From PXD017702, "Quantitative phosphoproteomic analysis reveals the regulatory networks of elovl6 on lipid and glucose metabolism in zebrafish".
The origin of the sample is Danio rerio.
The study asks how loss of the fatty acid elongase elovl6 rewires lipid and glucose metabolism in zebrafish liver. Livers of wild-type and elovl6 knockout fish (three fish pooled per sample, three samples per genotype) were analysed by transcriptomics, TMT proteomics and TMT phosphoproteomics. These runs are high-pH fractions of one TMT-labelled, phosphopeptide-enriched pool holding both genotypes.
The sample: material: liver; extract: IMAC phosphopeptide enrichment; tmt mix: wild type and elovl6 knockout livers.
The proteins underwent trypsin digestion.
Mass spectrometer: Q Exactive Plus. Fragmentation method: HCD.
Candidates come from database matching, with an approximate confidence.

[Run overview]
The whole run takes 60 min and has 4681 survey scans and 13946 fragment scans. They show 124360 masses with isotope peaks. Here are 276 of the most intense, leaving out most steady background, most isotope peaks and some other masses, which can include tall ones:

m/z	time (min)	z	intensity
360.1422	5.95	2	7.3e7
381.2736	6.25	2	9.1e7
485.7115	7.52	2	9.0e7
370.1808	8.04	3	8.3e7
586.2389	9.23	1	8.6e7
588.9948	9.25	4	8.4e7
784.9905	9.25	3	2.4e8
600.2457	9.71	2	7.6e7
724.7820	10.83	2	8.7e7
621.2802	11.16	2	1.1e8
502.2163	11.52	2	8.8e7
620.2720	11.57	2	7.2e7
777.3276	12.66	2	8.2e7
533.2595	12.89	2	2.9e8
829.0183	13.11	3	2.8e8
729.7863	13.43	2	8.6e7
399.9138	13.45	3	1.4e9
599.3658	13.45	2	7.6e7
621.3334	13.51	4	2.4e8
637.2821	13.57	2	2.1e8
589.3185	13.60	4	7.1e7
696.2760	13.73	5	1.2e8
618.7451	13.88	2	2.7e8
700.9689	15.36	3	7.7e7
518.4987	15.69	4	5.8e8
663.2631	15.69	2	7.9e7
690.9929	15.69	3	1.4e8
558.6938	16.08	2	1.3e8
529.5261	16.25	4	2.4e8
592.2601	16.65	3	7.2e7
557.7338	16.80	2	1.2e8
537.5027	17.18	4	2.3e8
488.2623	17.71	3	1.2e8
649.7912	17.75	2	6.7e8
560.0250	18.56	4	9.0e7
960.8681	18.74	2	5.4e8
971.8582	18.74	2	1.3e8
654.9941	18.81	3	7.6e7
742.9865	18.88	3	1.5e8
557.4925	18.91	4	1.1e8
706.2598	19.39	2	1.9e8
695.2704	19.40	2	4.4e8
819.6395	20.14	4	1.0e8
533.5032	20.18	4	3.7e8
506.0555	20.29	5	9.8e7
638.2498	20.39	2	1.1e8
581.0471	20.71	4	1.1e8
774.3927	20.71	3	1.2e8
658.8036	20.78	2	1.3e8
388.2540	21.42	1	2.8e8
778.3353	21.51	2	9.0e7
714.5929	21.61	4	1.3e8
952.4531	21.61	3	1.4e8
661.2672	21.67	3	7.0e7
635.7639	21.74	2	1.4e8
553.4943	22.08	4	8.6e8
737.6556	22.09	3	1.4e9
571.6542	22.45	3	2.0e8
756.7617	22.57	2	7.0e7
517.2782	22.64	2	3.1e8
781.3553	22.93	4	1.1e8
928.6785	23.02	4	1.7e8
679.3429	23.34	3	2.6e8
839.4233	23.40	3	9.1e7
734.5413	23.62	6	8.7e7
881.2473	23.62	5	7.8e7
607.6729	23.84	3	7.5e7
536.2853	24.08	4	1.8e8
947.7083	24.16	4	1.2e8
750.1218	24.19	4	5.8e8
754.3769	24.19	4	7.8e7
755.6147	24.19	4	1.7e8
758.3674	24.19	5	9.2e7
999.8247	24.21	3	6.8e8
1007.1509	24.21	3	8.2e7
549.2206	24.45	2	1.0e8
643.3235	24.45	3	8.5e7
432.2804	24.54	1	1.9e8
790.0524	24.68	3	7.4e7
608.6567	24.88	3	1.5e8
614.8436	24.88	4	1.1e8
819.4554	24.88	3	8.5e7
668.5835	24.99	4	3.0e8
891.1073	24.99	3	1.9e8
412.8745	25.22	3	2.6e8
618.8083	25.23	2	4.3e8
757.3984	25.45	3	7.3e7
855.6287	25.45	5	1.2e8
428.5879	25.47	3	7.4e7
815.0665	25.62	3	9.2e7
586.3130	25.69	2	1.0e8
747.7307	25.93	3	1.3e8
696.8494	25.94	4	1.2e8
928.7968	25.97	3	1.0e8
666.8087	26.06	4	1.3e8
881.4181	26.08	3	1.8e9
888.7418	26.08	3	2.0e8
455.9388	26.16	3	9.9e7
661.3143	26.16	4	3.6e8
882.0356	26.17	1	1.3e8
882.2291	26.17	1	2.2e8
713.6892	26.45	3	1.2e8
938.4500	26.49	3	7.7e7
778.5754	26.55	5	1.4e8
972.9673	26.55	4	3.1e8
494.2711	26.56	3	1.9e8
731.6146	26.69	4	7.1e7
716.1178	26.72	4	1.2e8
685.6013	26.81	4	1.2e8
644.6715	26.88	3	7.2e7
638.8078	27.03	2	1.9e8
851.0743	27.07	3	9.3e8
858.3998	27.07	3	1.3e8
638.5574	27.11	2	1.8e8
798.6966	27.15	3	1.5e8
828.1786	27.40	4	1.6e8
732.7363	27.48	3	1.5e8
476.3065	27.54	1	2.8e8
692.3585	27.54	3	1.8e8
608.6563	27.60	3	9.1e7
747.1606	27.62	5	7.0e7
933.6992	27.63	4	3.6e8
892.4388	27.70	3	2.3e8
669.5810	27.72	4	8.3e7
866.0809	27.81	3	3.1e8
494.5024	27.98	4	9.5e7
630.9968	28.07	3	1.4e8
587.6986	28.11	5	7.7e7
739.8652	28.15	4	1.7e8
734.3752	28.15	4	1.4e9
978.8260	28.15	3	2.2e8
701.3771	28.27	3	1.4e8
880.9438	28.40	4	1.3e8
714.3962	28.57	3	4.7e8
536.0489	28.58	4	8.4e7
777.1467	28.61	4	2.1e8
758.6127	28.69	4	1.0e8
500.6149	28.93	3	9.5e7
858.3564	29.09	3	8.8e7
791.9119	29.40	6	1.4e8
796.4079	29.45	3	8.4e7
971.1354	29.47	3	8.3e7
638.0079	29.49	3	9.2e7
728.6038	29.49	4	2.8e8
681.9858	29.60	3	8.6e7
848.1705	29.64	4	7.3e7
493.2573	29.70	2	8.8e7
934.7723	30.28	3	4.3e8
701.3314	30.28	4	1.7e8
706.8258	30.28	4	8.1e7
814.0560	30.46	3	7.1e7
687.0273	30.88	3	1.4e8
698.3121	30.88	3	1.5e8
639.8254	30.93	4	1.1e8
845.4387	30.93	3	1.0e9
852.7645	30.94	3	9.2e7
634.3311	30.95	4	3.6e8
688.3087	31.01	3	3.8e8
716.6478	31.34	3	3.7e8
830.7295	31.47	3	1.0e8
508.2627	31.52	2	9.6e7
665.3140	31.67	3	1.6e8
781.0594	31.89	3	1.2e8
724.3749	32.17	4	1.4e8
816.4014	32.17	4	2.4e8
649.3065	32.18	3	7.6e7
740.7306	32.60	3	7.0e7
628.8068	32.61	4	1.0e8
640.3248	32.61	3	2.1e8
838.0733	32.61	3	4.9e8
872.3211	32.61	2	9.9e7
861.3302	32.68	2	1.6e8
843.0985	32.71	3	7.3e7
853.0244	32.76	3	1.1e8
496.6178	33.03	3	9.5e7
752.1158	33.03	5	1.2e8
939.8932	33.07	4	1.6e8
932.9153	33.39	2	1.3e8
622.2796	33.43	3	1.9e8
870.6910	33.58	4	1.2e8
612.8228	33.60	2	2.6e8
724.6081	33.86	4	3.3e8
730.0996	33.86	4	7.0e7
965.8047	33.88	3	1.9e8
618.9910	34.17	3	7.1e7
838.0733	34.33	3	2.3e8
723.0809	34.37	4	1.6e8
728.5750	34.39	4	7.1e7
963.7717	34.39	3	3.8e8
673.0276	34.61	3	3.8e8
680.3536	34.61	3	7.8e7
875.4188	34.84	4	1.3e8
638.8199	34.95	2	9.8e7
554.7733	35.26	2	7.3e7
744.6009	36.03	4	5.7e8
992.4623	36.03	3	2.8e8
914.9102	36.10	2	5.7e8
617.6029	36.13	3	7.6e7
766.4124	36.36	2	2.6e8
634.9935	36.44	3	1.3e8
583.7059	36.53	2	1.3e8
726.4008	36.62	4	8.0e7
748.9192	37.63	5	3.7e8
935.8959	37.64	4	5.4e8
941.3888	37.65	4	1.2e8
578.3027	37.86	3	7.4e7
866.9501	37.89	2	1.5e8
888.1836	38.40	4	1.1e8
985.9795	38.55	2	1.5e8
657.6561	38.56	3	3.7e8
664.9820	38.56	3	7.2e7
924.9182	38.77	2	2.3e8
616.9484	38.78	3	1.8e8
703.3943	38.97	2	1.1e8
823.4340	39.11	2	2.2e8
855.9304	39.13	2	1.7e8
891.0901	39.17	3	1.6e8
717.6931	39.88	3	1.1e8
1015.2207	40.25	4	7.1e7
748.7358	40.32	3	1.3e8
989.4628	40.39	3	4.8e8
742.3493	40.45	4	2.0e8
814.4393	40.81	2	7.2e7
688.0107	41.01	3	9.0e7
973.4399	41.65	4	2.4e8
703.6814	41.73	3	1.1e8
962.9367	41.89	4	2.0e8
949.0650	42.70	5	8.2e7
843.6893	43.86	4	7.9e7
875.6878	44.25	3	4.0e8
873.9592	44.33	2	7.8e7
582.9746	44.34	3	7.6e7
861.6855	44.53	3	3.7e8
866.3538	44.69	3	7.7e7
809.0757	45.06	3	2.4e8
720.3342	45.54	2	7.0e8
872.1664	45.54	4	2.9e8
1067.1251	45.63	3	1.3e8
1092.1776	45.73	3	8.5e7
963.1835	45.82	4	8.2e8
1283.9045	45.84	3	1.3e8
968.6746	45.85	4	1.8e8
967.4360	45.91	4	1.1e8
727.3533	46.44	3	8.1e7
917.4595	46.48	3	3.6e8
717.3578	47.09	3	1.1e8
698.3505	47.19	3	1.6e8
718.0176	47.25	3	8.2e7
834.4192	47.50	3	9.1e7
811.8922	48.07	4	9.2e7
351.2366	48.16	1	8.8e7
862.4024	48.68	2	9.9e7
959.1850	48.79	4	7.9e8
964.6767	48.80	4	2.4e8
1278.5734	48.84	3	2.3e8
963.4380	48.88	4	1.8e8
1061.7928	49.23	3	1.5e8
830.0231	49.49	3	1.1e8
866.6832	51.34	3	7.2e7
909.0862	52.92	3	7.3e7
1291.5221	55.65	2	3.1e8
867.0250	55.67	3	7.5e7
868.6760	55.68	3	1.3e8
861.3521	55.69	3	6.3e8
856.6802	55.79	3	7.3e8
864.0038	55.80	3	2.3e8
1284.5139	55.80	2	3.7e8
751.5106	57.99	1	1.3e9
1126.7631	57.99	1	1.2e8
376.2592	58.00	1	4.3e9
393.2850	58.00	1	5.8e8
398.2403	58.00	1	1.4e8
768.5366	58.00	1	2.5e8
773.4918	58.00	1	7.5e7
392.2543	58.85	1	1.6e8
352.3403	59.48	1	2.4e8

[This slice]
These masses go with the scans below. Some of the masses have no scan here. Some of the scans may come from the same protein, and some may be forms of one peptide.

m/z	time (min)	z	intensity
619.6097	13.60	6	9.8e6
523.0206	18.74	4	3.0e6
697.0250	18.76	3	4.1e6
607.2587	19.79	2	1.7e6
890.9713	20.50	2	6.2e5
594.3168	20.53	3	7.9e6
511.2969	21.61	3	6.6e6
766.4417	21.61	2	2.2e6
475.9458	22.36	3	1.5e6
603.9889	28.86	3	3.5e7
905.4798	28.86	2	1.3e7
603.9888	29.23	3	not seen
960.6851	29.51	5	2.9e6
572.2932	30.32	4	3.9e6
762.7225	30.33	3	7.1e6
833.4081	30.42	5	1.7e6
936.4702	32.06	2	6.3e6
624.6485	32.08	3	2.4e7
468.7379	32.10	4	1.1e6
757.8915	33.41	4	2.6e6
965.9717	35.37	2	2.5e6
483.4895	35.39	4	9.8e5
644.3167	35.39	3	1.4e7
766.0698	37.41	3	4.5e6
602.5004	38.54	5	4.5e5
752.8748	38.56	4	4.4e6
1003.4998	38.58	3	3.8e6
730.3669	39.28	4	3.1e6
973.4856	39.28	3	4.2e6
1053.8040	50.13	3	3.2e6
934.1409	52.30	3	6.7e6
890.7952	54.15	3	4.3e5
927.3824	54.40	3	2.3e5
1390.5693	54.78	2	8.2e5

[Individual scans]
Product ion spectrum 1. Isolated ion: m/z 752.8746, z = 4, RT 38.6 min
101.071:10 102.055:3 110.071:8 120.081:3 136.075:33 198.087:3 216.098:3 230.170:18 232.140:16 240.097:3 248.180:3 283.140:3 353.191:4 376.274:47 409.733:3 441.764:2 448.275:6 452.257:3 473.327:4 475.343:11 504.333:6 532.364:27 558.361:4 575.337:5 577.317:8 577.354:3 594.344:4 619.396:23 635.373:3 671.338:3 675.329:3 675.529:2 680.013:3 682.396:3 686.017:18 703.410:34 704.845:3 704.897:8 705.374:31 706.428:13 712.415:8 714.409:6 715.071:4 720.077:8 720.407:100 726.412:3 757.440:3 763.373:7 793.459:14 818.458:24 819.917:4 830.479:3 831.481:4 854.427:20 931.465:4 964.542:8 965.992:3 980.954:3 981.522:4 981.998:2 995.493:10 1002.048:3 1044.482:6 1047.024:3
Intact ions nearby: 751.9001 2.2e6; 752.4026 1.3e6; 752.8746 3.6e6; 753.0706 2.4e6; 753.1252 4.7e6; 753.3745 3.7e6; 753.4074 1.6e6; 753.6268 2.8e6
Interpreted peaks: y1 +K(tmt) = 376.27 | y2 +V = 475.34 | y3 +G = 532.36 | y4 +S = 619.40 | y5 +S = 706.43 | y6 +S = 793.46 | b2 +(tmt)-AF = 448.28 | b3 +E = 577.32 | b4 +Q = 705.37 | b5 +L = 818.46 | b6 +Y = 981.52 | b11^2 = 763.37 | b12^2 +L = 819.92 | b16^2 = 1044.48 | y7-H2O^2 = 452.26 | y18-H3PO4^2 = 1047.02 | b13-H3PO4^2 = 854.43 | b15-H3PO4^2 = 931.47 | b16-H3PO4^2 = 995.49 | int(QS-H2O) = 198.09 | int(QS) = 216.10 | int(PGQ) = 283.14 | imm. Q = 101.07 | imm. E = 102.06 | imm. F = 120.08 | imm. Y = 136.08 | whole tag = 230.17
Putative IDs:
#1 (tmt)-AFEQLYGSEDRLS(ph)PGQQSSSGVK(tmt)	0.98

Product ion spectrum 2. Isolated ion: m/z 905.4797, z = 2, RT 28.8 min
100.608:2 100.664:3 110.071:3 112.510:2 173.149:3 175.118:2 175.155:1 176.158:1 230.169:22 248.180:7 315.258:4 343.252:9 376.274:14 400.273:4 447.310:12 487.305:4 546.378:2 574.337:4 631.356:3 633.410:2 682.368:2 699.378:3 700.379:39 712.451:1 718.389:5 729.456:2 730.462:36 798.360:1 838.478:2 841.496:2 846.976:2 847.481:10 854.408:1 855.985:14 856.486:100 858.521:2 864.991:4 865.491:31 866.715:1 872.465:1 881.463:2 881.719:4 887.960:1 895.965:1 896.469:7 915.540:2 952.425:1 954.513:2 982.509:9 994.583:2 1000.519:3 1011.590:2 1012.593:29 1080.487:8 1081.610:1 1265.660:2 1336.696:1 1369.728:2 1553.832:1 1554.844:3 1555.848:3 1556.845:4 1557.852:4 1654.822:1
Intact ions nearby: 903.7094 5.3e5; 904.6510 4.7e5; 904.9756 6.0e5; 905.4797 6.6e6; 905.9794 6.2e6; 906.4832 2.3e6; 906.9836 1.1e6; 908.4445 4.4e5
Interpreted peaks: y1 +K(tmt) = 376.27 | y2 +A = 447.31 | y3 +V = 546.38 | y4 +S = 633.41 | y5 +P = 730.46 | y6 +Q = 858.52 | y7 +G = 915.54 | y8 +P = 1012.59 | b1 +(tmt)-L = 343.25 | b2 +G = 400.27 | b3 +S = 487.31 | b4 +S = 574.34 | b5 +G = 631.36 | b6 +S(ph) = 798.36 | b8 +PG = 952.43 | b9 +Q = 1080.49 | y5-H2O = 712.45 | y6-NH3 = 841.50 | y8-H2O = 994.58 | y9-H3PO4 = 1081.61 | y13-H3PO4 = 1369.73 | b6-H3PO4 = 700.38 | b9-H3PO4 = 982.51 | b12-H3PO4 = 1265.66 | b13-H3PO4 = 1336.70 | a1 = 315.26 | precursor-H3PO4^2 = 856.49 | precursor-H2O^2 = 896.47 | whole tag = 230.17
Putative IDs:
#1 (tmt)-LGSSGS(ph)PGQPSVAK(tmt)	0.99

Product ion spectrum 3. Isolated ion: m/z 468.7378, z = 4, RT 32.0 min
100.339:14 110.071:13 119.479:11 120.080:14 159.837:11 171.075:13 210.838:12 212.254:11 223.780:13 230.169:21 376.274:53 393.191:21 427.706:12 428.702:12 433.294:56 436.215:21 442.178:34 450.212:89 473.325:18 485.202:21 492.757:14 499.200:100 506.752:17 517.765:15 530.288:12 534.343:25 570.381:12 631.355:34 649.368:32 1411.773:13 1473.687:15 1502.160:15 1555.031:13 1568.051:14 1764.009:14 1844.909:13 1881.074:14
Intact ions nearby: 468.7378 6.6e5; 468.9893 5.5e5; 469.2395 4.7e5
Interpreted peaks: y1 +K(tmt) = 376.27 | y2 +G = 433.29 | y3 +T = 534.34 | y4 +D = 649.37 | b2 +(tmt)-YH = 530.29 | b5^2 +S(ph)AD = 442.18 | b6^2 +N = 499.20 | y4-H2O = 631.36 | b5-H3PO4^2 = 393.19 | b6-H3PO4^2 = 450.21 | b7-H3PO4^2 = 506.75 | imm. H = 110.07 | whole tag = 230.17
Putative IDs:
#1 (tmt)-YHS(ph)ADNILDTGK(tmt)	0.99

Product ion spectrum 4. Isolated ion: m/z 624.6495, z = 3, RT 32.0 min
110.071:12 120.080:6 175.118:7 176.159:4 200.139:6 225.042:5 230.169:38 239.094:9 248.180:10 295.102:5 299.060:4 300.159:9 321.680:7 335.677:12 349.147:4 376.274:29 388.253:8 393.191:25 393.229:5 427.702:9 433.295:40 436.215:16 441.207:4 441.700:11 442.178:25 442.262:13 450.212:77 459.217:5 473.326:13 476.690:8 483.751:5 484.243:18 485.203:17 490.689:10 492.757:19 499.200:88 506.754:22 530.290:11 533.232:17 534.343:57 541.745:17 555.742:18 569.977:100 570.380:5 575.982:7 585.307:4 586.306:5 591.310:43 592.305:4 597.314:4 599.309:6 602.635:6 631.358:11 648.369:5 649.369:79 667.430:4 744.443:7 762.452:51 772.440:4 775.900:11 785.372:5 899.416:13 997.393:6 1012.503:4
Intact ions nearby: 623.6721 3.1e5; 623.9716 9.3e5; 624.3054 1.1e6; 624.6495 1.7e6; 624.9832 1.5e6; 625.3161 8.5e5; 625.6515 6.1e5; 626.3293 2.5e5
The same neutral mass as scan 3, at another charge and at about the same time. The peaks in common include that scan's b2, b5^2, b6^2, y1, y2, y3 and y4.
Interpreted peaks: y1 +K(tmt) = 376.27 | y2 +G = 433.30 | y3 +T = 534.34 | y4 +D = 649.37 | y5 +L = 762.45 | b1 +(tmt)-Y = 393.23 | b2 +H = 530.29 | b3^2 +S(ph) = 349.15 | b5^2 +AD = 442.18 | b6 +N = 997.39 | b6^2 = 499.20 | b7^2 +I = 555.74 | y4-H2O = 631.36 | y5-H2O = 744.44 | b3-H3PO4 = 599.31 | b3-H3PO4^2 = 300.16 | b4-H3PO4^2 = 335.68 | b5-H3PO4 = 785.37 | b5-H3PO4^2 = 393.19 | b6-H3PO4 = 899.42 | b6-H3PO4^2 = 450.21 | b6-NH3^2 = 490.69 | b7-H3PO4 = 1012.50 | b7-H3PO4^2 = 506.75 | imm. H = 110.07 | whole tag = 230.17
Putative IDs:
#1 (tmt)-YHS(ph)ADNILDTGK(tmt)	0.99

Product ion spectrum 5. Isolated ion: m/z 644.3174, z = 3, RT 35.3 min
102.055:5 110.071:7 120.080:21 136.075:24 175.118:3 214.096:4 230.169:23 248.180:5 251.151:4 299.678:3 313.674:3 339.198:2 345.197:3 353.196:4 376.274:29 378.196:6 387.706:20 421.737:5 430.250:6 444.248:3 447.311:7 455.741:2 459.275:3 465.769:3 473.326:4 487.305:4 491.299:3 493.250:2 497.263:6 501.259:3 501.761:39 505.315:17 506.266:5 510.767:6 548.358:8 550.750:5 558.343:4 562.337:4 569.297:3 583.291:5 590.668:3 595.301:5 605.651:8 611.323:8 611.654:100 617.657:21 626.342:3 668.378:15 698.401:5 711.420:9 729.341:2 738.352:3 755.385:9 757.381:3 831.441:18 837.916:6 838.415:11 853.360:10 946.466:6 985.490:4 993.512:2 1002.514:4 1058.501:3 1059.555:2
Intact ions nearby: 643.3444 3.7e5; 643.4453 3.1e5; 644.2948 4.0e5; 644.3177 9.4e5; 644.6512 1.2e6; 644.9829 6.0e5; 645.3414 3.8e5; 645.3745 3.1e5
Interpreted peaks: y1 +K(tmt) = 376.27 | y2 +E = 505.32 | y3 +Y = 668.38 | y4 +Y = 831.44 | y5 +D = 946.47 | y6 +I = 1059.56 | b1 +(tmt)-D = 345.20 | b2^2 +R = 251.15 | b4^2 +FG = 353.20 | b7^2 +S(ph)ID = 550.75 | y2-H2O = 487.31 | b5-H3PO4^2 = 387.71 | b6-H3PO4^2 = 444.25 | b7-H3PO4 = 1002.51 | b7-H3PO4^2 = 501.76 | b8-H3PO4^2 = 583.29 | b10-H3PO4^2 = 729.34 | precursor-H3PO4^3 = 611.65 | imm. E = 102.06 | imm. F = 120.08 | imm. Y = 136.08 | whole tag = 230.17
Putative IDs:
#1 (tmt)-DRFGS(ph)IDYYEK(tmt)	0.99

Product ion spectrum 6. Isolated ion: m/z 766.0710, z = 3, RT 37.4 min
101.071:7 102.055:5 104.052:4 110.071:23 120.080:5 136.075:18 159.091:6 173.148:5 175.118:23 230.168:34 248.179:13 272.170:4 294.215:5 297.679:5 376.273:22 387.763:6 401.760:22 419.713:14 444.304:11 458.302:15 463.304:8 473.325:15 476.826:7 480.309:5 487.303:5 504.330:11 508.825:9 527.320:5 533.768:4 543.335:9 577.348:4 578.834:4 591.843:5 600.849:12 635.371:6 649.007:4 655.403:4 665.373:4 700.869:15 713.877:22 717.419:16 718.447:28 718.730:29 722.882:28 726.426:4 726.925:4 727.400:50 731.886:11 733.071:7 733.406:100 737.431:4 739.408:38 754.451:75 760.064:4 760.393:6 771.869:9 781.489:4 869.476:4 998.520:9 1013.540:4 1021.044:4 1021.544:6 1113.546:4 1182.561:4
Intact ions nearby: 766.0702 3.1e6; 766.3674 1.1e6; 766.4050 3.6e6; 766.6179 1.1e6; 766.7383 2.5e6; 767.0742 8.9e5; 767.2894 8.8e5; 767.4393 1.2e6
Interpreted peaks: y1 +R = 175.12 | y6 = 754.45 | y7 +D = 869.48 | y8 +E = 998.52 | y9 +D = 1113.55 | b1^2 +(tmt)-K(tmt) = 294.22 | b3^2 +SQ = 401.76 | b4^2 +L = 458.30 | b5^2 +T = 508.83 | b9^2 = 771.87 | y6-NH3 = 737.43 | y10-H3PO4 = 1182.56 | b6-H3PO4^2 = 543.34 | b7-H3PO4^2 = 600.85 | b8-H3PO4^2 = 665.37 | b9-H3PO4^2 = 722.88 | precursor-H3PO4^3 = 733.41 | precursor-H2O^3 = 760.06 | precursor-NH3^3 = 760.39 | imm. Q = 101.07 | imm. E = 102.06 | whole tag = 230.17
Putative IDs:
#1 (tmt)-K(tmt)SQLTS(ph)DEDPLQQLR	0.98

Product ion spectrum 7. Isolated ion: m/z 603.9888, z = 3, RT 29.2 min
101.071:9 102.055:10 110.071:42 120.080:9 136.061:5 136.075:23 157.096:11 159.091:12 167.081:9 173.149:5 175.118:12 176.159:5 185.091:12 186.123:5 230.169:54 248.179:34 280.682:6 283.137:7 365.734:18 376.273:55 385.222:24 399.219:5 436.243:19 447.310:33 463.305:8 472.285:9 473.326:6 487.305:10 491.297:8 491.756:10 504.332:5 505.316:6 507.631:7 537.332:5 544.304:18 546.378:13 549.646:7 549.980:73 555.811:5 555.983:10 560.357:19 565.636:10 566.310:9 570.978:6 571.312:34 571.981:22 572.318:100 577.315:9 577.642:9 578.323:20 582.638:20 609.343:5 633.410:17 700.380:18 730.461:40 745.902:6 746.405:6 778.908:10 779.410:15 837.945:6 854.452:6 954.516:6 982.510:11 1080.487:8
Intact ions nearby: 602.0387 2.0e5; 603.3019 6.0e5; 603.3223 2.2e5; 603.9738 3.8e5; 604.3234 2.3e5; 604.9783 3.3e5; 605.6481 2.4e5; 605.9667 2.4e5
The same neutral mass as scan 2, in a different charge state and at about the same time. Recurring here: that scan's b3, b9, y1, y2, y3, y4 and y5.
Interpreted peaks: y1 +K(tmt) = 376.27 | y2 +A = 447.31 | y3 +V = 546.38 | y4 +S = 633.41 | y5 +P = 730.46 | y5^2 = 365.73 | b3 +(tmt)-LGS = 487.31 | b9 = 1080.49 | b6-H3PO4 = 700.38 | b8-H3PO4 = 854.45 | b9-H3PO4 = 982.51 | int(PGQ) = 283.14 | imm. Q = 101.07 | whole tag = 230.17
Putative IDs:
#1 (tmt)-LGSSGS(ph)PGQPSVAK(tmt)	0.80
#2 (tmt)-LGSS(ph)GSPGQPSVAK(tmt)	0.15
Localization is not certain.

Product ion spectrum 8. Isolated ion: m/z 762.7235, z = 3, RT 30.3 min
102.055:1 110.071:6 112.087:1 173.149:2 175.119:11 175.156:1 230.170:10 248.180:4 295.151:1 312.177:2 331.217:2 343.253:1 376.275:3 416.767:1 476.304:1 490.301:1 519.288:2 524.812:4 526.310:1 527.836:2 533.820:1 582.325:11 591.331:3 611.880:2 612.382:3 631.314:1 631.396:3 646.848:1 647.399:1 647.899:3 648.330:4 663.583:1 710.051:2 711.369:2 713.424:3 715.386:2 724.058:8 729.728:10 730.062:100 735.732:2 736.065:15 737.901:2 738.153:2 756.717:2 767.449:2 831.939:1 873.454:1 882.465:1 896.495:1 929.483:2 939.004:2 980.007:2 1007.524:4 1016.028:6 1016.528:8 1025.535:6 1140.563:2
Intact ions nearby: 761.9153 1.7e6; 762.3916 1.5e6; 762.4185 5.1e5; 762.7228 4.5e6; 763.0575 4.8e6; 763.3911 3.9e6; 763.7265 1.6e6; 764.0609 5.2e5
Interpreted peaks: y1 +R = 175.12 | y2 +H = 312.18 | y4 +TL = 526.31 | y6 +LQ = 767.45 | y7 +E = 896.50 | y8 +E = 1025.54 | y9 +D = 1140.56 | b1 +(tmt)-T = 331.22 | b4^2 +SGK(tmt) = 416.77 | b5^2 +F = 490.30 | b7^2 +S(ph)D = 631.31 | y2-NH3 = 295.15 | y8-H2O = 1007.52 | y14-H3PO4^2 = 929.48 | b6-H3PO4^2 = 524.81 | b7-H3PO4^2 = 582.33 | b8-H3PO4^2 = 646.85 | b9-H3PO4^2 = 711.37 | b11-H3PO4^2 = 831.94 | b12-H3PO4^2 = 882.47 | b13-H3PO4^2 = 939.00 | precursor-H3PO4^3 = 730.06 | precursor-H2O^3 = 756.72 | imm. E = 102.06 | imm. H = 110.07 | imm. R-NH3 = 112.09 | whole tag = 230.17
Putative IDs:
#1 (tmt)-TSGK(tmt)FS(ph)DEELQTLHR	0.98

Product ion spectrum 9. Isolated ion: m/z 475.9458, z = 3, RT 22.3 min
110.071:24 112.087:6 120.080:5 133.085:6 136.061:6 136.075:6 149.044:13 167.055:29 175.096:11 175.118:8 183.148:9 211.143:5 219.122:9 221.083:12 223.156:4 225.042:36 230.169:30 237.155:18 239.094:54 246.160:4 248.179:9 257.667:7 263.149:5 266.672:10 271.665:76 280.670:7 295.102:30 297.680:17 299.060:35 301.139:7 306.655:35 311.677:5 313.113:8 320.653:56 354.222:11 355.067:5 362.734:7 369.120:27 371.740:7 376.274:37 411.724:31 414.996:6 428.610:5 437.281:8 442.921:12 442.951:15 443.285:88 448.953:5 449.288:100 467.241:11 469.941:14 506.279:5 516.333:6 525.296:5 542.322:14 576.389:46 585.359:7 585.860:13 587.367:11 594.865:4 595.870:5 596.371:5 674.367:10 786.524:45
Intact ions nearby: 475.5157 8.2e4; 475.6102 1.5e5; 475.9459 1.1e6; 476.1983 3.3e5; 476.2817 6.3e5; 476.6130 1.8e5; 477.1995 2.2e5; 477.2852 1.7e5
Interpreted peaks: y1 +K(tmt) = 376.27 | y3 +TV = 576.39 | y5 +PI = 786.52 | b2^2 +(tmt)-SR = 237.16 | b3^2 +S(ph) = 320.65 | b3-H3PO4 = 542.32 | b3-H3PO4^2 = 271.67 | b6-H2O^2 = 467.24 | precursor-H3PO4^3 = 443.29 | precursor-H2O^3 = 469.94 | imm. R-NH3 = 112.09 | whole tag = 230.17
Putative IDs:
#1 (tmt)-SRS(ph)PITVK(tmt)	0.90

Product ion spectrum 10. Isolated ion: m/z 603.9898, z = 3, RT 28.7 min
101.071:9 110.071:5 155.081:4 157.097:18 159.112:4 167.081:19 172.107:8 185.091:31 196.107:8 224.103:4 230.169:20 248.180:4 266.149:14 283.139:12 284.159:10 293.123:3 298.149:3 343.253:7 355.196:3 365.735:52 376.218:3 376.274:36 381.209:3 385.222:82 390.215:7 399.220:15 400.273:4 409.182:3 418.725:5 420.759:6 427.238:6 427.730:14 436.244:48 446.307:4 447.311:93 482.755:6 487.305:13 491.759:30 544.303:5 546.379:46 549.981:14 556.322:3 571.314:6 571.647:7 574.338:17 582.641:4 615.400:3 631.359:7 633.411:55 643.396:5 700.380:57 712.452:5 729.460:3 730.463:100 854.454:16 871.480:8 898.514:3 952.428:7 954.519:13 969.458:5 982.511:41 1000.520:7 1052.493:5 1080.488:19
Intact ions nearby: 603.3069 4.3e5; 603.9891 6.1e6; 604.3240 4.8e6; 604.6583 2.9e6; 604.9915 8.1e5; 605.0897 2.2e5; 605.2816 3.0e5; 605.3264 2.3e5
Same neutral mass as scan 2, at another charge and at about the same time. Recurring here: scan 2's b5, b8, b9, y1, y2, y3, y4 and y5.
Interpreted peaks: y1 +K(tmt) = 376.27 | y2 +A = 447.31 | y3 +V = 546.38 | y4 +S = 633.41 | y5 +P = 730.46 | y5^2 = 365.74 | b1 +(tmt)-L = 343.25 | b2 +G = 400.27 | b3 +S = 487.31 | b4 +S = 574.34 | b5 +G = 631.36 | b8 +S(ph)PG = 952.43 | b9 +Q = 1080.49 | y4-H2O = 615.40 | y5-H2O = 712.45 | y6-H2O^2 = 420.76 | y7-NH3 = 898.51 | b4-H2O = 556.32 | b6-H3PO4 = 700.38 | b8-H3PO4 = 854.45 | b9-H3PO4 = 982.51 | a9 = 1052.49 | int(PG) = 155.08 | int(PS-CO) = 157.10 | int(PS-H2O) = 167.08 | int(PS) = 185.09 | int(PSV-H2O) = 266.15 | int(PGQ) = 283.14 | int(PSV) = 284.16 | int(PSVA) = 355.20 | imm. Q = 101.07 | whole tag = 230.17
Putative IDs:
#1 (tmt)-LGSSGS(ph)PGQPSVAK(tmt)	0.99

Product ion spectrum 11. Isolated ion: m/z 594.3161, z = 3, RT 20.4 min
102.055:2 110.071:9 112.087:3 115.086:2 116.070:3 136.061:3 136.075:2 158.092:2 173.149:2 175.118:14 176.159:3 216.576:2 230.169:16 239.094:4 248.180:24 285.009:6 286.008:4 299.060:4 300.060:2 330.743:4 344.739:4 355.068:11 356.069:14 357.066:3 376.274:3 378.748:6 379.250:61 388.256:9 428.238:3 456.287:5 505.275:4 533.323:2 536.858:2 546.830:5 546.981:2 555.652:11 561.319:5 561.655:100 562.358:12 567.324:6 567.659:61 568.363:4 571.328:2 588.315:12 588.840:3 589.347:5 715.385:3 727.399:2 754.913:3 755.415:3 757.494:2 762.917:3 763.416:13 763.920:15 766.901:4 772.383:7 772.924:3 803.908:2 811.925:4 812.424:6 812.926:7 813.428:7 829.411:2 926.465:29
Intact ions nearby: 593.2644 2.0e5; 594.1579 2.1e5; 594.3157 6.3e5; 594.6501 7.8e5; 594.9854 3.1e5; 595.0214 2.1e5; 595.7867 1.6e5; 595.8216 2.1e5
Interpreted peaks: y1 +R = 175.12 | y8 = 772.38 | y9 +G = 829.41 | y10 +P = 926.47 | b2^2 +(tmt)-TK(tmt) = 344.74 | b3^2 +S(ph) = 428.24 | b5^2 +PG = 505.28 | b12^2 = 803.91 | y1-NH3 = 158.09 | b3-H3PO4 = 757.49 | b3-H3PO4^2 = 379.25 | b5-H3PO4^2 = 456.29 | b7-H3PO4^2 = 533.32 | precursor-H3PO4^3 = 561.66 | precursor-H2O^3 = 588.32 | imm. E = 102.06 | imm. R-NH3 = 112.09 | whole tag = 230.17
Putative IDs:
#1 (tmt)-TK(tmt)S(ph)PGPGLSGGER	0.98

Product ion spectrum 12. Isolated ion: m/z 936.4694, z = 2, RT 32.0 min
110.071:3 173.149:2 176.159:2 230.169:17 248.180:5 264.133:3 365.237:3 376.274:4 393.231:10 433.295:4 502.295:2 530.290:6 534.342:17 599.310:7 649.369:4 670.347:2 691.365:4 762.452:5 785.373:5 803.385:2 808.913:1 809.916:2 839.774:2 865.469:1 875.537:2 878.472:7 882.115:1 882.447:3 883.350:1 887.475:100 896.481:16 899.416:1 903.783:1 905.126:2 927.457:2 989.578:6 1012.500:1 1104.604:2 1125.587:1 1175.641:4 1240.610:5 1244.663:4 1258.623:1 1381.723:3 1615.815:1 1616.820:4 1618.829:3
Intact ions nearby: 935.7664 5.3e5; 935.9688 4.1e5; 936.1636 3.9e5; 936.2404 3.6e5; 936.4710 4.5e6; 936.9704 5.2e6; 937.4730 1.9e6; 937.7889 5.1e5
The same neutral mass as scan 3, at another charge and at about the same time. Shared peaks include that scan's b2, y1, y2, y3 and y4.
Interpreted peaks: y1 +K(tmt) = 376.27 | y2 +G = 433.30 | y3 +T = 534.34 | y4 +D = 649.37 | y5 +L = 762.45 | y6 +I = 875.54 | y7 +N = 989.58 | y8 +D = 1104.60 | y9 +A = 1175.64 | b1 +(tmt)-Y = 393.23 | b2 +H = 530.29 | b5 +S(ph)AD = 883.35 | y10-H3PO4 = 1244.66 | y11-H3PO4 = 1381.72 | y11-H3PO4^2 = 691.37 | b3-H3PO4 = 599.31 | b4-H3PO4 = 670.35 | b5-H3PO4 = 785.37 | b6-H3PO4 = 899.42 | b7-H3PO4 = 1012.50 | b8-H3PO4 = 1125.59 | b9-H3PO4 = 1240.61 | a1 = 365.24 | a2 = 502.30 | precursor-H3PO4^2 = 887.48 | precursor-H2O^2 = 927.46 | imm. H = 110.07 | whole tag = 230.17
Putative IDs:
#1 (tmt)-YHS(ph)ADNILDTGK(tmt)	0.99

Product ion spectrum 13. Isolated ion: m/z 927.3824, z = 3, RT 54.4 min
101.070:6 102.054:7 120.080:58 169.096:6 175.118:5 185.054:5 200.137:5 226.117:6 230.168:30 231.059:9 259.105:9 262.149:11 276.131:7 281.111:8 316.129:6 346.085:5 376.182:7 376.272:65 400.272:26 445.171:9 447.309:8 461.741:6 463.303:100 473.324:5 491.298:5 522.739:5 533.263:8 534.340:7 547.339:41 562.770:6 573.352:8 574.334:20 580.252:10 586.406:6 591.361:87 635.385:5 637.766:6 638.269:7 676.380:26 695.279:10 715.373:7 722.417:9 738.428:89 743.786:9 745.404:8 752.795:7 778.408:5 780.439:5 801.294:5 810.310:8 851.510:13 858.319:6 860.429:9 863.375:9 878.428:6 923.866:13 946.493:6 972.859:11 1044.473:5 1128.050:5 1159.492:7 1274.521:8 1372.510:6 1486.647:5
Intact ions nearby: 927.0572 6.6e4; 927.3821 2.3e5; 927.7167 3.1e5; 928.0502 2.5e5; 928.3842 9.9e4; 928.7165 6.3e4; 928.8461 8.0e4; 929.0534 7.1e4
Interpreted peaks: y1 +K(tmt) = 376.27 | y2 +S = 463.30 | y3 +Q = 591.36 | y4 +F = 738.43 | y5 +L = 851.51 | b2 +(tmt)-GL = 400.27 | b3 +F = 547.34 | b4 +E = 676.38 | y3-H2O = 573.35 | y3-NH3 = 574.33 | b5-H3PO4 = 745.40 | b6-H3PO4 = 860.43 | b10-H3PO4 = 1372.51 | int(DD) = 231.06 | int(FQ) = 276.13 | int(DDD) = 346.09 | imm. Q = 101.07 | imm. E = 102.05 | imm. F = 120.08 | whole tag = 230.17
Putative IDs:
#1 (tmt)-GLFES(ph)DS(ph)DDDDDDNLFQSK(tmt)	0.99

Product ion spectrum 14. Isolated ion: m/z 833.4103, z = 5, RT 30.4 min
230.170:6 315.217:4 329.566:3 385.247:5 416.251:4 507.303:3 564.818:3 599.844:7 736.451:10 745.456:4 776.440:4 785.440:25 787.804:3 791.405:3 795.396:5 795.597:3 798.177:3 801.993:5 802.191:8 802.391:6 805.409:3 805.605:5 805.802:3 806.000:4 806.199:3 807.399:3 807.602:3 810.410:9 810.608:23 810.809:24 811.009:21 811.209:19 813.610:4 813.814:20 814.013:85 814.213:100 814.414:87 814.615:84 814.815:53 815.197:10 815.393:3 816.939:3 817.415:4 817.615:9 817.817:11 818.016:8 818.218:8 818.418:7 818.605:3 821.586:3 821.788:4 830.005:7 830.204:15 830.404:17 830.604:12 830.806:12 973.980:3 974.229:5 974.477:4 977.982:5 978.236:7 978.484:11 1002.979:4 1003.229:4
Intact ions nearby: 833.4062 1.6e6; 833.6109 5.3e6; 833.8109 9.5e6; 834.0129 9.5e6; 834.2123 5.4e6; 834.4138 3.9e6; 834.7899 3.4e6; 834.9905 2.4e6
Interpreted peaks: none made
Putative IDs: no confident match

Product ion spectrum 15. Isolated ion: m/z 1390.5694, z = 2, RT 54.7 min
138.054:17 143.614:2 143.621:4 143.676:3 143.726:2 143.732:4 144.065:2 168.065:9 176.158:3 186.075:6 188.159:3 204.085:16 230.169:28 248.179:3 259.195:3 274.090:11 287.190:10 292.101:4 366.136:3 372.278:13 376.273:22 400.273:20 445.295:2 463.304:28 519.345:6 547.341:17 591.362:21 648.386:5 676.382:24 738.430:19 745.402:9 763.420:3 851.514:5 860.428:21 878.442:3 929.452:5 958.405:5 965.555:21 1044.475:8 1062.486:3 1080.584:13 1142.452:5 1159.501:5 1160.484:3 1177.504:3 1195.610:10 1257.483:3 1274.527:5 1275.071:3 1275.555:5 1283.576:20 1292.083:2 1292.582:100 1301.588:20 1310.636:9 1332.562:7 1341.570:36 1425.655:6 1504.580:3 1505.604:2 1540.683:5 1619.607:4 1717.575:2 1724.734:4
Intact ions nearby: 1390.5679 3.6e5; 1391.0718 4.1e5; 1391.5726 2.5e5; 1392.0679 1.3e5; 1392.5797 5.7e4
The same neutral mass as scan 13, in a different charge state and at about the same time. Shared peaks include that scan's b2, b3, b4, y1, y2, y3, y4 and y5.
Interpreted peaks: y1 +K(tmt) = 376.27 | y2 +S = 463.30 | y3 +Q = 591.36 | y4 +F = 738.43 | y5 +L = 851.51 | y6 +N = 965.56 | y7 +D = 1080.58 | y8 +D = 1195.61 | y9 +D = 1310.64 | y10 +D = 1425.66 | y11 +D = 1540.68 | b1 +(tmt)-G = 287.19 | b2 +L = 400.27 | b3 +F = 547.34 | b4 +E = 676.38 | b6 +S(ph)D = 958.41 | y2-H2O = 445.30 | y13-H3PO4 = 1724.73 | b5-H3PO4 = 745.40 | b6-H3PO4 = 860.43 | b8-H3PO4 = 1142.45 | b9-H3PO4 = 1257.48 | b13-H3PO4 = 1717.58 | a1 = 259.20 | a2 = 372.28 | a3 = 519.35 | a4 = 648.39 | precursor-H3PO4^2 = 1341.57 | whole tag = 230.17
Putative IDs:
#1 (tmt)-GLFES(ph)DS(ph)DDDDDDNLFQSK(tmt)	0.99

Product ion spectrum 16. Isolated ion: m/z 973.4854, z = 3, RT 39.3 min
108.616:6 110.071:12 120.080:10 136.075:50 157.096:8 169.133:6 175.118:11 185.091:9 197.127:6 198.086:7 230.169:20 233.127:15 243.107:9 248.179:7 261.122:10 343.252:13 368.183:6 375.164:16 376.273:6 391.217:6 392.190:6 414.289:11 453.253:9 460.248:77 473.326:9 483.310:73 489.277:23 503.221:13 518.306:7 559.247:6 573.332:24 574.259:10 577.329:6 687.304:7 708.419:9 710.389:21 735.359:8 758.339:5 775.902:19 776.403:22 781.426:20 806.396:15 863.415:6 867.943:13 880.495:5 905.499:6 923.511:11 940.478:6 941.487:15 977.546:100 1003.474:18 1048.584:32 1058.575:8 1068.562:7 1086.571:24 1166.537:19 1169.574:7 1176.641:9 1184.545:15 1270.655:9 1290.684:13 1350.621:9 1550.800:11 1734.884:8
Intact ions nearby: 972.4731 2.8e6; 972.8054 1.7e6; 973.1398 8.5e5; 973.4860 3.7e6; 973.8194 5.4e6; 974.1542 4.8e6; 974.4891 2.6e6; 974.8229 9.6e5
Interpreted peaks: y1 +R = 175.12 | y4 +PTS = 460.25 | y5 +L = 573.33 | y6 +H = 710.39 | y7 +A = 781.43 | y7^2 = 391.22 | y8 +V = 880.50 | y9 +P = 977.55 | y9^2 = 489.28 | y10 +A = 1048.58 | y11 +Q = 1176.64 | y12 +N = 1290.68 | y14 +PY = 1550.80 | y14^2 = 775.90 | y16 +PS = 1734.88 | y16^2 = 867.94 | y23^2 = 1169.57 | b1 +(tmt)-L = 343.25 | b2 +A = 414.29 | b5 +S(ph)PG = 735.36 | b6 +A = 806.40 | b7 +G = 863.42 | b10 +GTY = 1184.55 | y17-H2O^2 = 940.48 | b3-H3PO4 = 483.31 | b6-H3PO4 = 708.42 | b9-H3PO4 = 923.51 | b9-H2O = 1003.47 | b10-H3PO4 = 1086.57 | b10-H2O = 1166.54 | b12-H3PO4 = 1270.66 | b12-H2O = 1350.62 | int(PS-CO) = 157.10 | int(PV-CO) = 169.13 | int(PS) = 185.09 | int(PV) = 197.13 | int(YP-CO) = 233.13 | int(NQ) = 243.11 | int(YP) = 261.12 | int(PYN) = 375.16 | int(PYNQ) = 503.22 | int(PVAHL) = 518.31 | int(PSPYN) = 559.25 | int(PYNQA) = 574.26 | int(PSPYNQ) = 687.30 | imm. H = 110.07 | imm. Y = 136.08 | whole tag = 230.17 | y14^2 iso1 = 776.40
Putative IDs:
#1 (tmt)-LAS(ph)PGAGGTYPSPYNQAPVAHLPTSR	0.99

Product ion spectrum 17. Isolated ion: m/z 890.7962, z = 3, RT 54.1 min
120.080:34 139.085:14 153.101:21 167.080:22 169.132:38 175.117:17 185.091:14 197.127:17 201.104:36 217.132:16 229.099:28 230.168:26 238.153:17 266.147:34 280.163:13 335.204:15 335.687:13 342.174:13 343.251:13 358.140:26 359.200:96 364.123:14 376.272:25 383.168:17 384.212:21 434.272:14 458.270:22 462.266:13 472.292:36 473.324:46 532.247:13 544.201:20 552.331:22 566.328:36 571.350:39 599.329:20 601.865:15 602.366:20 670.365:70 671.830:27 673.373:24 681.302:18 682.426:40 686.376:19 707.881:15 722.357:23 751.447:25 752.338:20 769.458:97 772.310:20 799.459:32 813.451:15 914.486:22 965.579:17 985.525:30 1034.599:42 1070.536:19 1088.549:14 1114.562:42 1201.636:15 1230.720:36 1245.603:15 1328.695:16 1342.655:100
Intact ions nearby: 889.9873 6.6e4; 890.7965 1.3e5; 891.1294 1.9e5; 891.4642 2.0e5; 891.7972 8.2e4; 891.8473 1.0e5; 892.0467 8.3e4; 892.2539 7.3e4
Interpreted peaks: y1 +R = 175.12 | y3 +PS = 359.20 | y4 +V = 458.27 | y5 +L = 571.35 | y6 +D = 686.38 | y7 +L = 799.46 | y8 +D = 914.49 | y9 +A = 985.53 | y10 +E = 1114.56 | y11 +M = 1245.60 | y12 +P = 1342.66 | y12^2 = 671.83 | b1 +(tmt)-I = 343.25 | b2 +E = 472.29 | b4 +PI = 682.43 | b5 +S = 769.46 | b7 +PV = 965.58 | b10 +S(ph)PV = 1328.70 | y3-NH3 = 342.17 | b5-H2O = 751.45 | b8-H3PO4 = 1034.60 | b10-H3PO4 = 1230.72 | int(SP-H2O) = 167.08 | int(PV-CO) = 169.13 | int(SP) = 185.09 | int(PV) = 197.13 | int(PM-CO) = 201.10 | int(PM) = 229.10 | int(PME) = 358.14 | int(PVS(ph)) = 364.12 | int(PMEAD) = 544.20 | whole tag = 230.17
Putative IDs:
#1 (tmt)-IEPISPVS(ph)PVPMEADLDLVPSR	0.99

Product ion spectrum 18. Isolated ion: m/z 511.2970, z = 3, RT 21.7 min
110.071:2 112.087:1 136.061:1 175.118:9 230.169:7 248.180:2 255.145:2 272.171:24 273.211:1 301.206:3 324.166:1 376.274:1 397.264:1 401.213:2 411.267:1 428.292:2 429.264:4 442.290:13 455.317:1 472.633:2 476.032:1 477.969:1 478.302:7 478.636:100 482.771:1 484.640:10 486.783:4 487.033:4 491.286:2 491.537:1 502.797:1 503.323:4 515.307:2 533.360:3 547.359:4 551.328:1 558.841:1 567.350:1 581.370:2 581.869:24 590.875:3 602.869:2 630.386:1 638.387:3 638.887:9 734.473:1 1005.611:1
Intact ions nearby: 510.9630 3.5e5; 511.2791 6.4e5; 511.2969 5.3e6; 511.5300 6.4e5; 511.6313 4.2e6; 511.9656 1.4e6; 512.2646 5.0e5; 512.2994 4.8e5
Interpreted peaks: y1 +R = 175.12 | y2 +P = 272.17 | b1 +(tmt)-A = 301.21 | b2 +Q = 429.26 | b4^2 +PK(tmt) = 442.29 | b6^2 +PL = 547.36 | y2-NH3 = 255.15 | y5-H3PO4 = 551.33 | y7-H3PO4^2 = 503.32 | y8-H3PO4^2 = 567.35 | b7-H3PO4^2 = 581.87 | a1 = 273.21 | precursor-H3PO4^3 = 478.64 | int(PK(tmt)) = 455.32 | imm. R-NH3 = 112.09 | whole tag = 230.17
Putative IDs:
#1 (tmt)-AQPK(tmt)PLS(ph)PR	0.90

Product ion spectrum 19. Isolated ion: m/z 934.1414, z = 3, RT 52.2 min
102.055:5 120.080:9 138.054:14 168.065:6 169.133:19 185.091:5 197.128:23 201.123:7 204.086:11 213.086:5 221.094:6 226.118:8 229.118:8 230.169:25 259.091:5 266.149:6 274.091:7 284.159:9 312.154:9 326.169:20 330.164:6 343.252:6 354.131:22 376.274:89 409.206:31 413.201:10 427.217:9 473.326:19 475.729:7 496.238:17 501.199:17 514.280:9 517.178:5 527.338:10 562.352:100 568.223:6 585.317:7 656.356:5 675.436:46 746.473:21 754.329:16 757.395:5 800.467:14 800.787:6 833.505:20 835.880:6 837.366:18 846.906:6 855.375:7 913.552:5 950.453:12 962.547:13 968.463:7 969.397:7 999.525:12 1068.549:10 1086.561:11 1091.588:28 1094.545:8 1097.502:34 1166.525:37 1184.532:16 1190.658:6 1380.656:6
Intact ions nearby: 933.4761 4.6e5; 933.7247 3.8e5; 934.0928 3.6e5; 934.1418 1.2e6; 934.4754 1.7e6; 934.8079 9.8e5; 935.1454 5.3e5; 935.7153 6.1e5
Interpreted peaks: y1 +K(tmt) = 376.27 | y2 +W = 562.35 | y3 +L = 675.44 | y4 +A = 746.47 | y5 +S = 833.51 | y6 +E = 962.55 | y7 +E = 1091.59 | y8 +V = 1190.66 | b5 = 754.33 | b6 +T = 855.38 | b7 +L = 968.46 | b8 +E = 1097.50 | b9 +S = 1184.53 | b11 +PV = 1380.66 | b3-H3PO4 = 514.28 | b4-H3PO4 = 585.32 | b5-H3PO4 = 656.36 | b6-H3PO4 = 757.40 | b6-H2O = 837.37 | b7-H2O = 950.45 | b8-H3PO4 = 999.53 | b9-H3PO4 = 1086.56 | b9-H2O = 1166.53 | int(PV-CO) = 169.13 | int(SP) = 185.09 | int(PV) = 197.13 | int(TV) = 201.12 | int(VE) = 229.12 | int(EE) = 259.09 | int(SPV-H2O) = 266.15 | int(SPV) = 284.16 | int(LES-H2O) = 312.15 | int(PVE) = 326.17 | int(LES) = 330.16 | int(ESPV) = 413.20 | int(LESP) = 427.22 | imm. E = 102.06 | whole tag = 230.17
Putative IDs:
#1 (tmt)-SQS(ph)AATLESPVETVEESALWK(tmt)	0.80
#2 (tmt)-S(ph)QSAATLESPVETVEESALWK(tmt)	0.15
Localization is not certain.

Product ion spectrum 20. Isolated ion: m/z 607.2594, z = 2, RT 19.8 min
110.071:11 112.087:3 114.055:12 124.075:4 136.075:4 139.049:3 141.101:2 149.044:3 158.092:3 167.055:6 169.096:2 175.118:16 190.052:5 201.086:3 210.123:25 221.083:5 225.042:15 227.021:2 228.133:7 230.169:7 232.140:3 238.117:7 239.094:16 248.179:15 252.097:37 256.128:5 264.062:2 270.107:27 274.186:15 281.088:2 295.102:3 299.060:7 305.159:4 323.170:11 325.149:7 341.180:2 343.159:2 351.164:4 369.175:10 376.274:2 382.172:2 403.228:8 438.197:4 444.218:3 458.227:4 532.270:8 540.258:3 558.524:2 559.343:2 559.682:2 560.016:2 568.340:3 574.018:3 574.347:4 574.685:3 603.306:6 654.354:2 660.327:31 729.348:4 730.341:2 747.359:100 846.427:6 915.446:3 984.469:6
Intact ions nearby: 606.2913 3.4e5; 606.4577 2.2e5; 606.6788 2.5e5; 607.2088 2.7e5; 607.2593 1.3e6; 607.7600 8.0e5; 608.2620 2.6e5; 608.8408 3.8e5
Interpreted peaks: y1 +R = 175.12 | y2 +V = 274.19 | y3 +E = 403.23 | y4 +E = 532.27 | y5 +A = 603.31 | y6 +G = 660.33 | y7 +S = 747.36 | y8 +V = 846.43 | b1 +(ac)-A = 114.06 | b2 +S = 201.09 | y1-NH3 = 158.09 | y7-H2O = 729.35 | y9-H3PO4 = 915.45 | y9-H3PO4^2 = 458.23 | b3-H3PO4 = 270.11 | b4-H3PO4 = 369.18 | imm. R-NH3 = 112.09
Putative IDs:
#1 (ac)-ASS(ph)VSGAEEVR	0.98

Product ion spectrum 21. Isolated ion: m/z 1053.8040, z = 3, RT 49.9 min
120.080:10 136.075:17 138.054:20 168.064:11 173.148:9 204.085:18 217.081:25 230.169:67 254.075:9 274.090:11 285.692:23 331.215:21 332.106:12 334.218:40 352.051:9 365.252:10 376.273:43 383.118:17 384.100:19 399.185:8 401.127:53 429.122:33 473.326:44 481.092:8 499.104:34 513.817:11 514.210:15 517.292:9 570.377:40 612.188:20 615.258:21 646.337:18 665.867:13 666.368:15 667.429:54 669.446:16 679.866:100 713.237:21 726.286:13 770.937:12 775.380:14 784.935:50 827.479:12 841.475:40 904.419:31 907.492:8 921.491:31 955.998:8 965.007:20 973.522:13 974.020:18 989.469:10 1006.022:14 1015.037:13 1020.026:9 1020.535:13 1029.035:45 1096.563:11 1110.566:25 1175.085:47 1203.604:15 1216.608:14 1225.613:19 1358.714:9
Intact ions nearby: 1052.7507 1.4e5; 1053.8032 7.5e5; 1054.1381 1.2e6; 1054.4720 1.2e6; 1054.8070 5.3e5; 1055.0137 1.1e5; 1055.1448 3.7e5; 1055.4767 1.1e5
Interpreted peaks: b1 +(tmt)-T = 331.22 | b2 +W = 517.29 | b3 +E = 646.34 | b4 +E = 775.38 | b5 +E = 904.42 | b7 +PK(tmt) = 1358.71 | b7^2 = 679.87 | b9^2 +PL = 784.94 | b10^2 +L = 841.48 | b11^2 +C(cam) = 921.49 | b12^2 +S = 965.01 | b13^2 +Q = 1029.04 | b14^2 +Y = 1110.57 | b15^2 +E = 1175.09 | b16^2 +T = 1225.61 | y2-H3PO4 = 217.08 | y3-H3PO4 = 332.11 | y4-H3PO4 = 499.10 | y5-H3PO4 = 612.19 | y6-H3PO4 = 713.24 | b12-H2O^2 = 956.00 | b13-H2O^2 = 1020.03 | b16-H2O^2 = 1216.61 | imm. Y = 136.08 | whole tag = 230.17 | b13-H2O^2 iso1 = 1020.54
Putative IDs:
#1 (tmt)-TWEEEPK(tmt)PLLC(cam)SQYETLS(ph)DS(ph)E	0.98

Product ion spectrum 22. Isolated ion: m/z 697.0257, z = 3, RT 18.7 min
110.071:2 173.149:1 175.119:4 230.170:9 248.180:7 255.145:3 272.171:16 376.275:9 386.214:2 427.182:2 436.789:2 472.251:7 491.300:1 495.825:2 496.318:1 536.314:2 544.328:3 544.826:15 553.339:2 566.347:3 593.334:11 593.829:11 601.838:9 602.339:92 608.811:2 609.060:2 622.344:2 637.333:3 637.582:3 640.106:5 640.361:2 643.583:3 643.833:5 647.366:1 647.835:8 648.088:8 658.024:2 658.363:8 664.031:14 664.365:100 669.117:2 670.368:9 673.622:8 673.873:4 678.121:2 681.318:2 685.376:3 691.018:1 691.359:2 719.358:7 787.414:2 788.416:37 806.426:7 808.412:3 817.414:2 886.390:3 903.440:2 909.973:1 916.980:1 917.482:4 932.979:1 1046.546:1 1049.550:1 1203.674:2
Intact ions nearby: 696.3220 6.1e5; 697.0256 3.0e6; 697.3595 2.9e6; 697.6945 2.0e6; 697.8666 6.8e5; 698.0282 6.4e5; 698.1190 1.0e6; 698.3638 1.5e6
Interpreted peaks: y1 +K(tmt) = 376.28 | y2 +D = 491.30 | y3 +M = 622.34 | y5 +PS(ph) = 886.39 | b3^2 +(tmt)-RK(tmt)E = 436.79 | b5^2 +TD = 544.83 | b6 +D = 1203.67 | b6^2 = 602.34 | y5-H3PO4 = 788.42 | y6-H3PO4 = 903.44 | b5-NH3^2 = 536.31 | b6-H2O^2 = 593.33 | b6-NH3^2 = 593.83 | b8-H3PO4^2 = 685.38 | b10-H3PO4^2 = 808.41 | precursor-H3PO4^3 = 664.37 | precursor-H2O^3 = 691.02 | whole tag = 230.17 | precursor-H2O^3 iso1 = 691.36
Putative IDs:
#1 (tmt)-RK(tmt)ETDDPS(ph)MDK(tmt)	0.99

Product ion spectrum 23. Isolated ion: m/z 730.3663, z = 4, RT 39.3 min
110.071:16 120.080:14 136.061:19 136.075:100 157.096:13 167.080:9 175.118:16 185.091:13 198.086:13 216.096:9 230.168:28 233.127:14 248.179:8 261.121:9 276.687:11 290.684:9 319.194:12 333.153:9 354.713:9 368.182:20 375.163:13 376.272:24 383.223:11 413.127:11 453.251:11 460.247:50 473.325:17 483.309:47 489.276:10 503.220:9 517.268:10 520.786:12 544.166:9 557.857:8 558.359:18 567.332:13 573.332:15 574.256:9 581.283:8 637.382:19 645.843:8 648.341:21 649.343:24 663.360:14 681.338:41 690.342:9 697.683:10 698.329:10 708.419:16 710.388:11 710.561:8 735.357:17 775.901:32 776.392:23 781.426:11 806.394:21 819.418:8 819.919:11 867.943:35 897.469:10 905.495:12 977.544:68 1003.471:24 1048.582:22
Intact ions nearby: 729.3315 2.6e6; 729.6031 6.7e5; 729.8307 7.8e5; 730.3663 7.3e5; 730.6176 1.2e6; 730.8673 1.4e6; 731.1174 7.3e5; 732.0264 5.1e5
Same neutral mass as scan 16, in a different charge state and at about the same time. Recurring here: scan 16's y5, y6, y7, y9, y9^2, y10, y14^2 and y16^2.
Interpreted peaks: y1 +R = 175.12 | y4 +PTS = 460.25 | y5 +L = 573.33 | y6 +H = 710.39 | y7 +A = 781.43 | y9 +PV = 977.54 | y9^2 = 489.28 | y10 +A = 1048.58 | y12^2 +NQ = 645.84 | y14^2 +PY = 775.90 | y15^2 +S = 819.42 | y16^2 +P = 867.94 | b3 +(tmt)-LAS(ph) = 581.28 | b5 +PG = 735.36 | b6 +A = 806.39 | b3-H3PO4 = 483.31 | b5-H3PO4 = 637.38 | b6-H3PO4 = 708.42 | b9-H2O = 1003.47 | int(PS-CO) = 157.10 | int(PS-H2O) = 167.08 | int(PS) = 185.09 | int(GGT-H2O) = 198.09 | int(GGT) = 216.10 | int(YP-CO) = 233.13 | int(YP) = 261.12 | int(PYN) = 375.16 | int(PYNQ) = 503.22 | int(PYNQA) = 574.26 | imm. H = 110.07 | imm. Y = 136.08 | whole tag = 230.17 | y15^2 iso1 = 819.92
Putative IDs:
#1 (tmt)-LAS(ph)PGAGGTYPSPYNQAPVAHLPTSR	0.99

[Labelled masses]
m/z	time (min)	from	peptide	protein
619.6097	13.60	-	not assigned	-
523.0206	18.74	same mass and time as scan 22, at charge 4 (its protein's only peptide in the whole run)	(tmt)-RK(tmt)ETDDPS(ph)MDK(tmt)	slc16a2 (rests on one peptide)
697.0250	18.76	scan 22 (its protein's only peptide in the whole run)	(tmt)-RK(tmt)ETDDPS(ph)MDK(tmt)	slc16a2 (rests on one peptide)
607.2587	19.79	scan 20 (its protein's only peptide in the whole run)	(ac)-ASS(ph)VSGAEEVR	tmem47 (rests on one peptide)
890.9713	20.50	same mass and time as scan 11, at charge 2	(tmt)-TK(tmt)S(ph)PGPGLSGGER	ncor2
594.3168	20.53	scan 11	(tmt)-TK(tmt)S(ph)PGPGLSGGER	ncor2
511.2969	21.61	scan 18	(tmt)-AQPK(tmt)PLS(ph)PR	shroom2a
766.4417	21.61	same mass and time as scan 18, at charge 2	(tmt)-AQPK(tmt)PLS(ph)PR	shroom2a
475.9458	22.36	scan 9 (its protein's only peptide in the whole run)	(tmt)-SRS(ph)PITVK(tmt)	zbtb12.2 (rests on one peptide)
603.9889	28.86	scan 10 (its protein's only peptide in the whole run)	(tmt)-LGSSGS(ph)PGQPSVAK(tmt)	rbm25b (rests on one peptide)
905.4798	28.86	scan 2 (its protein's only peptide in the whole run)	(tmt)-LGSSGS(ph)PGQPSVAK(tmt)	rbm25b (rests on one peptide)
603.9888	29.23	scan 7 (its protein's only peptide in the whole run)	(tmt)-LGSSGS(ph)PGQPSVAK(tmt) (site uncertain)	rbm25b (rests on one peptide)
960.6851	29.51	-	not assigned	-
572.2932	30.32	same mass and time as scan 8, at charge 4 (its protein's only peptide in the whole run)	(tmt)-TSGK(tmt)FS(ph)DEELQTLHR	lrpap1 (rests on one peptide)
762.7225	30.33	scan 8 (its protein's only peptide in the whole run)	(tmt)-TSGK(tmt)FS(ph)DEELQTLHR	lrpap1 (rests on one peptide)
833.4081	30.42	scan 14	not assigned	-
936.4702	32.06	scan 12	(tmt)-YHS(ph)ADNILDTGK(tmt)	shroom2a
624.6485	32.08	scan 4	(tmt)-YHS(ph)ADNILDTGK(tmt)	shroom2a
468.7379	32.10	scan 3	(tmt)-YHS(ph)ADNILDTGK(tmt)	shroom2a
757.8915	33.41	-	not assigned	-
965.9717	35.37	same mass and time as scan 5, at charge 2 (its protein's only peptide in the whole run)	(tmt)-DRFGS(ph)IDYYEK(tmt)	rbm4.2 (rests on one peptide)
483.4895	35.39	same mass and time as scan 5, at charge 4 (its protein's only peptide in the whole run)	(tmt)-DRFGS(ph)IDYYEK(tmt)	rbm4.2 (rests on one peptide)
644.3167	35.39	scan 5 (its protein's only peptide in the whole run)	(tmt)-DRFGS(ph)IDYYEK(tmt)	rbm4.2 (rests on one peptide)
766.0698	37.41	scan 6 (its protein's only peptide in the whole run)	(tmt)-K(tmt)SQLTS(ph)DEDPLQQLR	si:ch211-288g17.4 (rests on one peptide)
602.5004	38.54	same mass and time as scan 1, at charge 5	(tmt)-AFEQLYGSEDRLS(ph)PGQQSSSGVK(tmt)	ncor2
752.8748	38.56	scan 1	(tmt)-AFEQLYGSEDRLS(ph)PGQQSSSGVK(tmt)	ncor2
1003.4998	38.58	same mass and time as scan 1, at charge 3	(tmt)-AFEQLYGSEDRLS(ph)PGQQSSSGVK(tmt)	ncor2
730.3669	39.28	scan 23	(tmt)-LAS(ph)PGAGGTYPSPYNQAPVAHLPTSR	ncor2
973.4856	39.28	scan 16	(tmt)-LAS(ph)PGAGGTYPSPYNQAPVAHLPTSR	ncor2
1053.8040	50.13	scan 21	(tmt)-TWEEEPK(tmt)PLLC(cam)SQYETLS(ph)DS(ph)E	ncor2
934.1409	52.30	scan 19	(tmt)-SQS(ph)AATLESPVETVEESALWK(tmt) (site uncertain)	shroom2a
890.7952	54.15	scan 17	(tmt)-IEPISPVS(ph)PVPMEADLDLVPSR	ncor2
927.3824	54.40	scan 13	(tmt)-GLFES(ph)DS(ph)DDDDDDNLFQSK(tmt)	noc2l
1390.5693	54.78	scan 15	(tmt)-GLFES(ph)DS(ph)DDDDDDNLFQSK(tmt)	noc2l

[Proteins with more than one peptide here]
- Scans 1, 11, 16, 17, 21 and 23: 5 peptides of Nuclear receptor corepressor 2 isoform X1 (ncor2, A0AC58G7M0). These scans cover residues 144-165, 1857-1882, 1977-1999, 2271-2283 and 2359-2379 of its 2379 residues.
- Scans 3, 4, 12, 18 and 19: 3 peptides of Protein Shroom2 isoform X1 (shroom2a, A0A8M6YZQ7). These scans cover residues 764-784, 1011-1022 and 1463-1471 of its 1717 residues.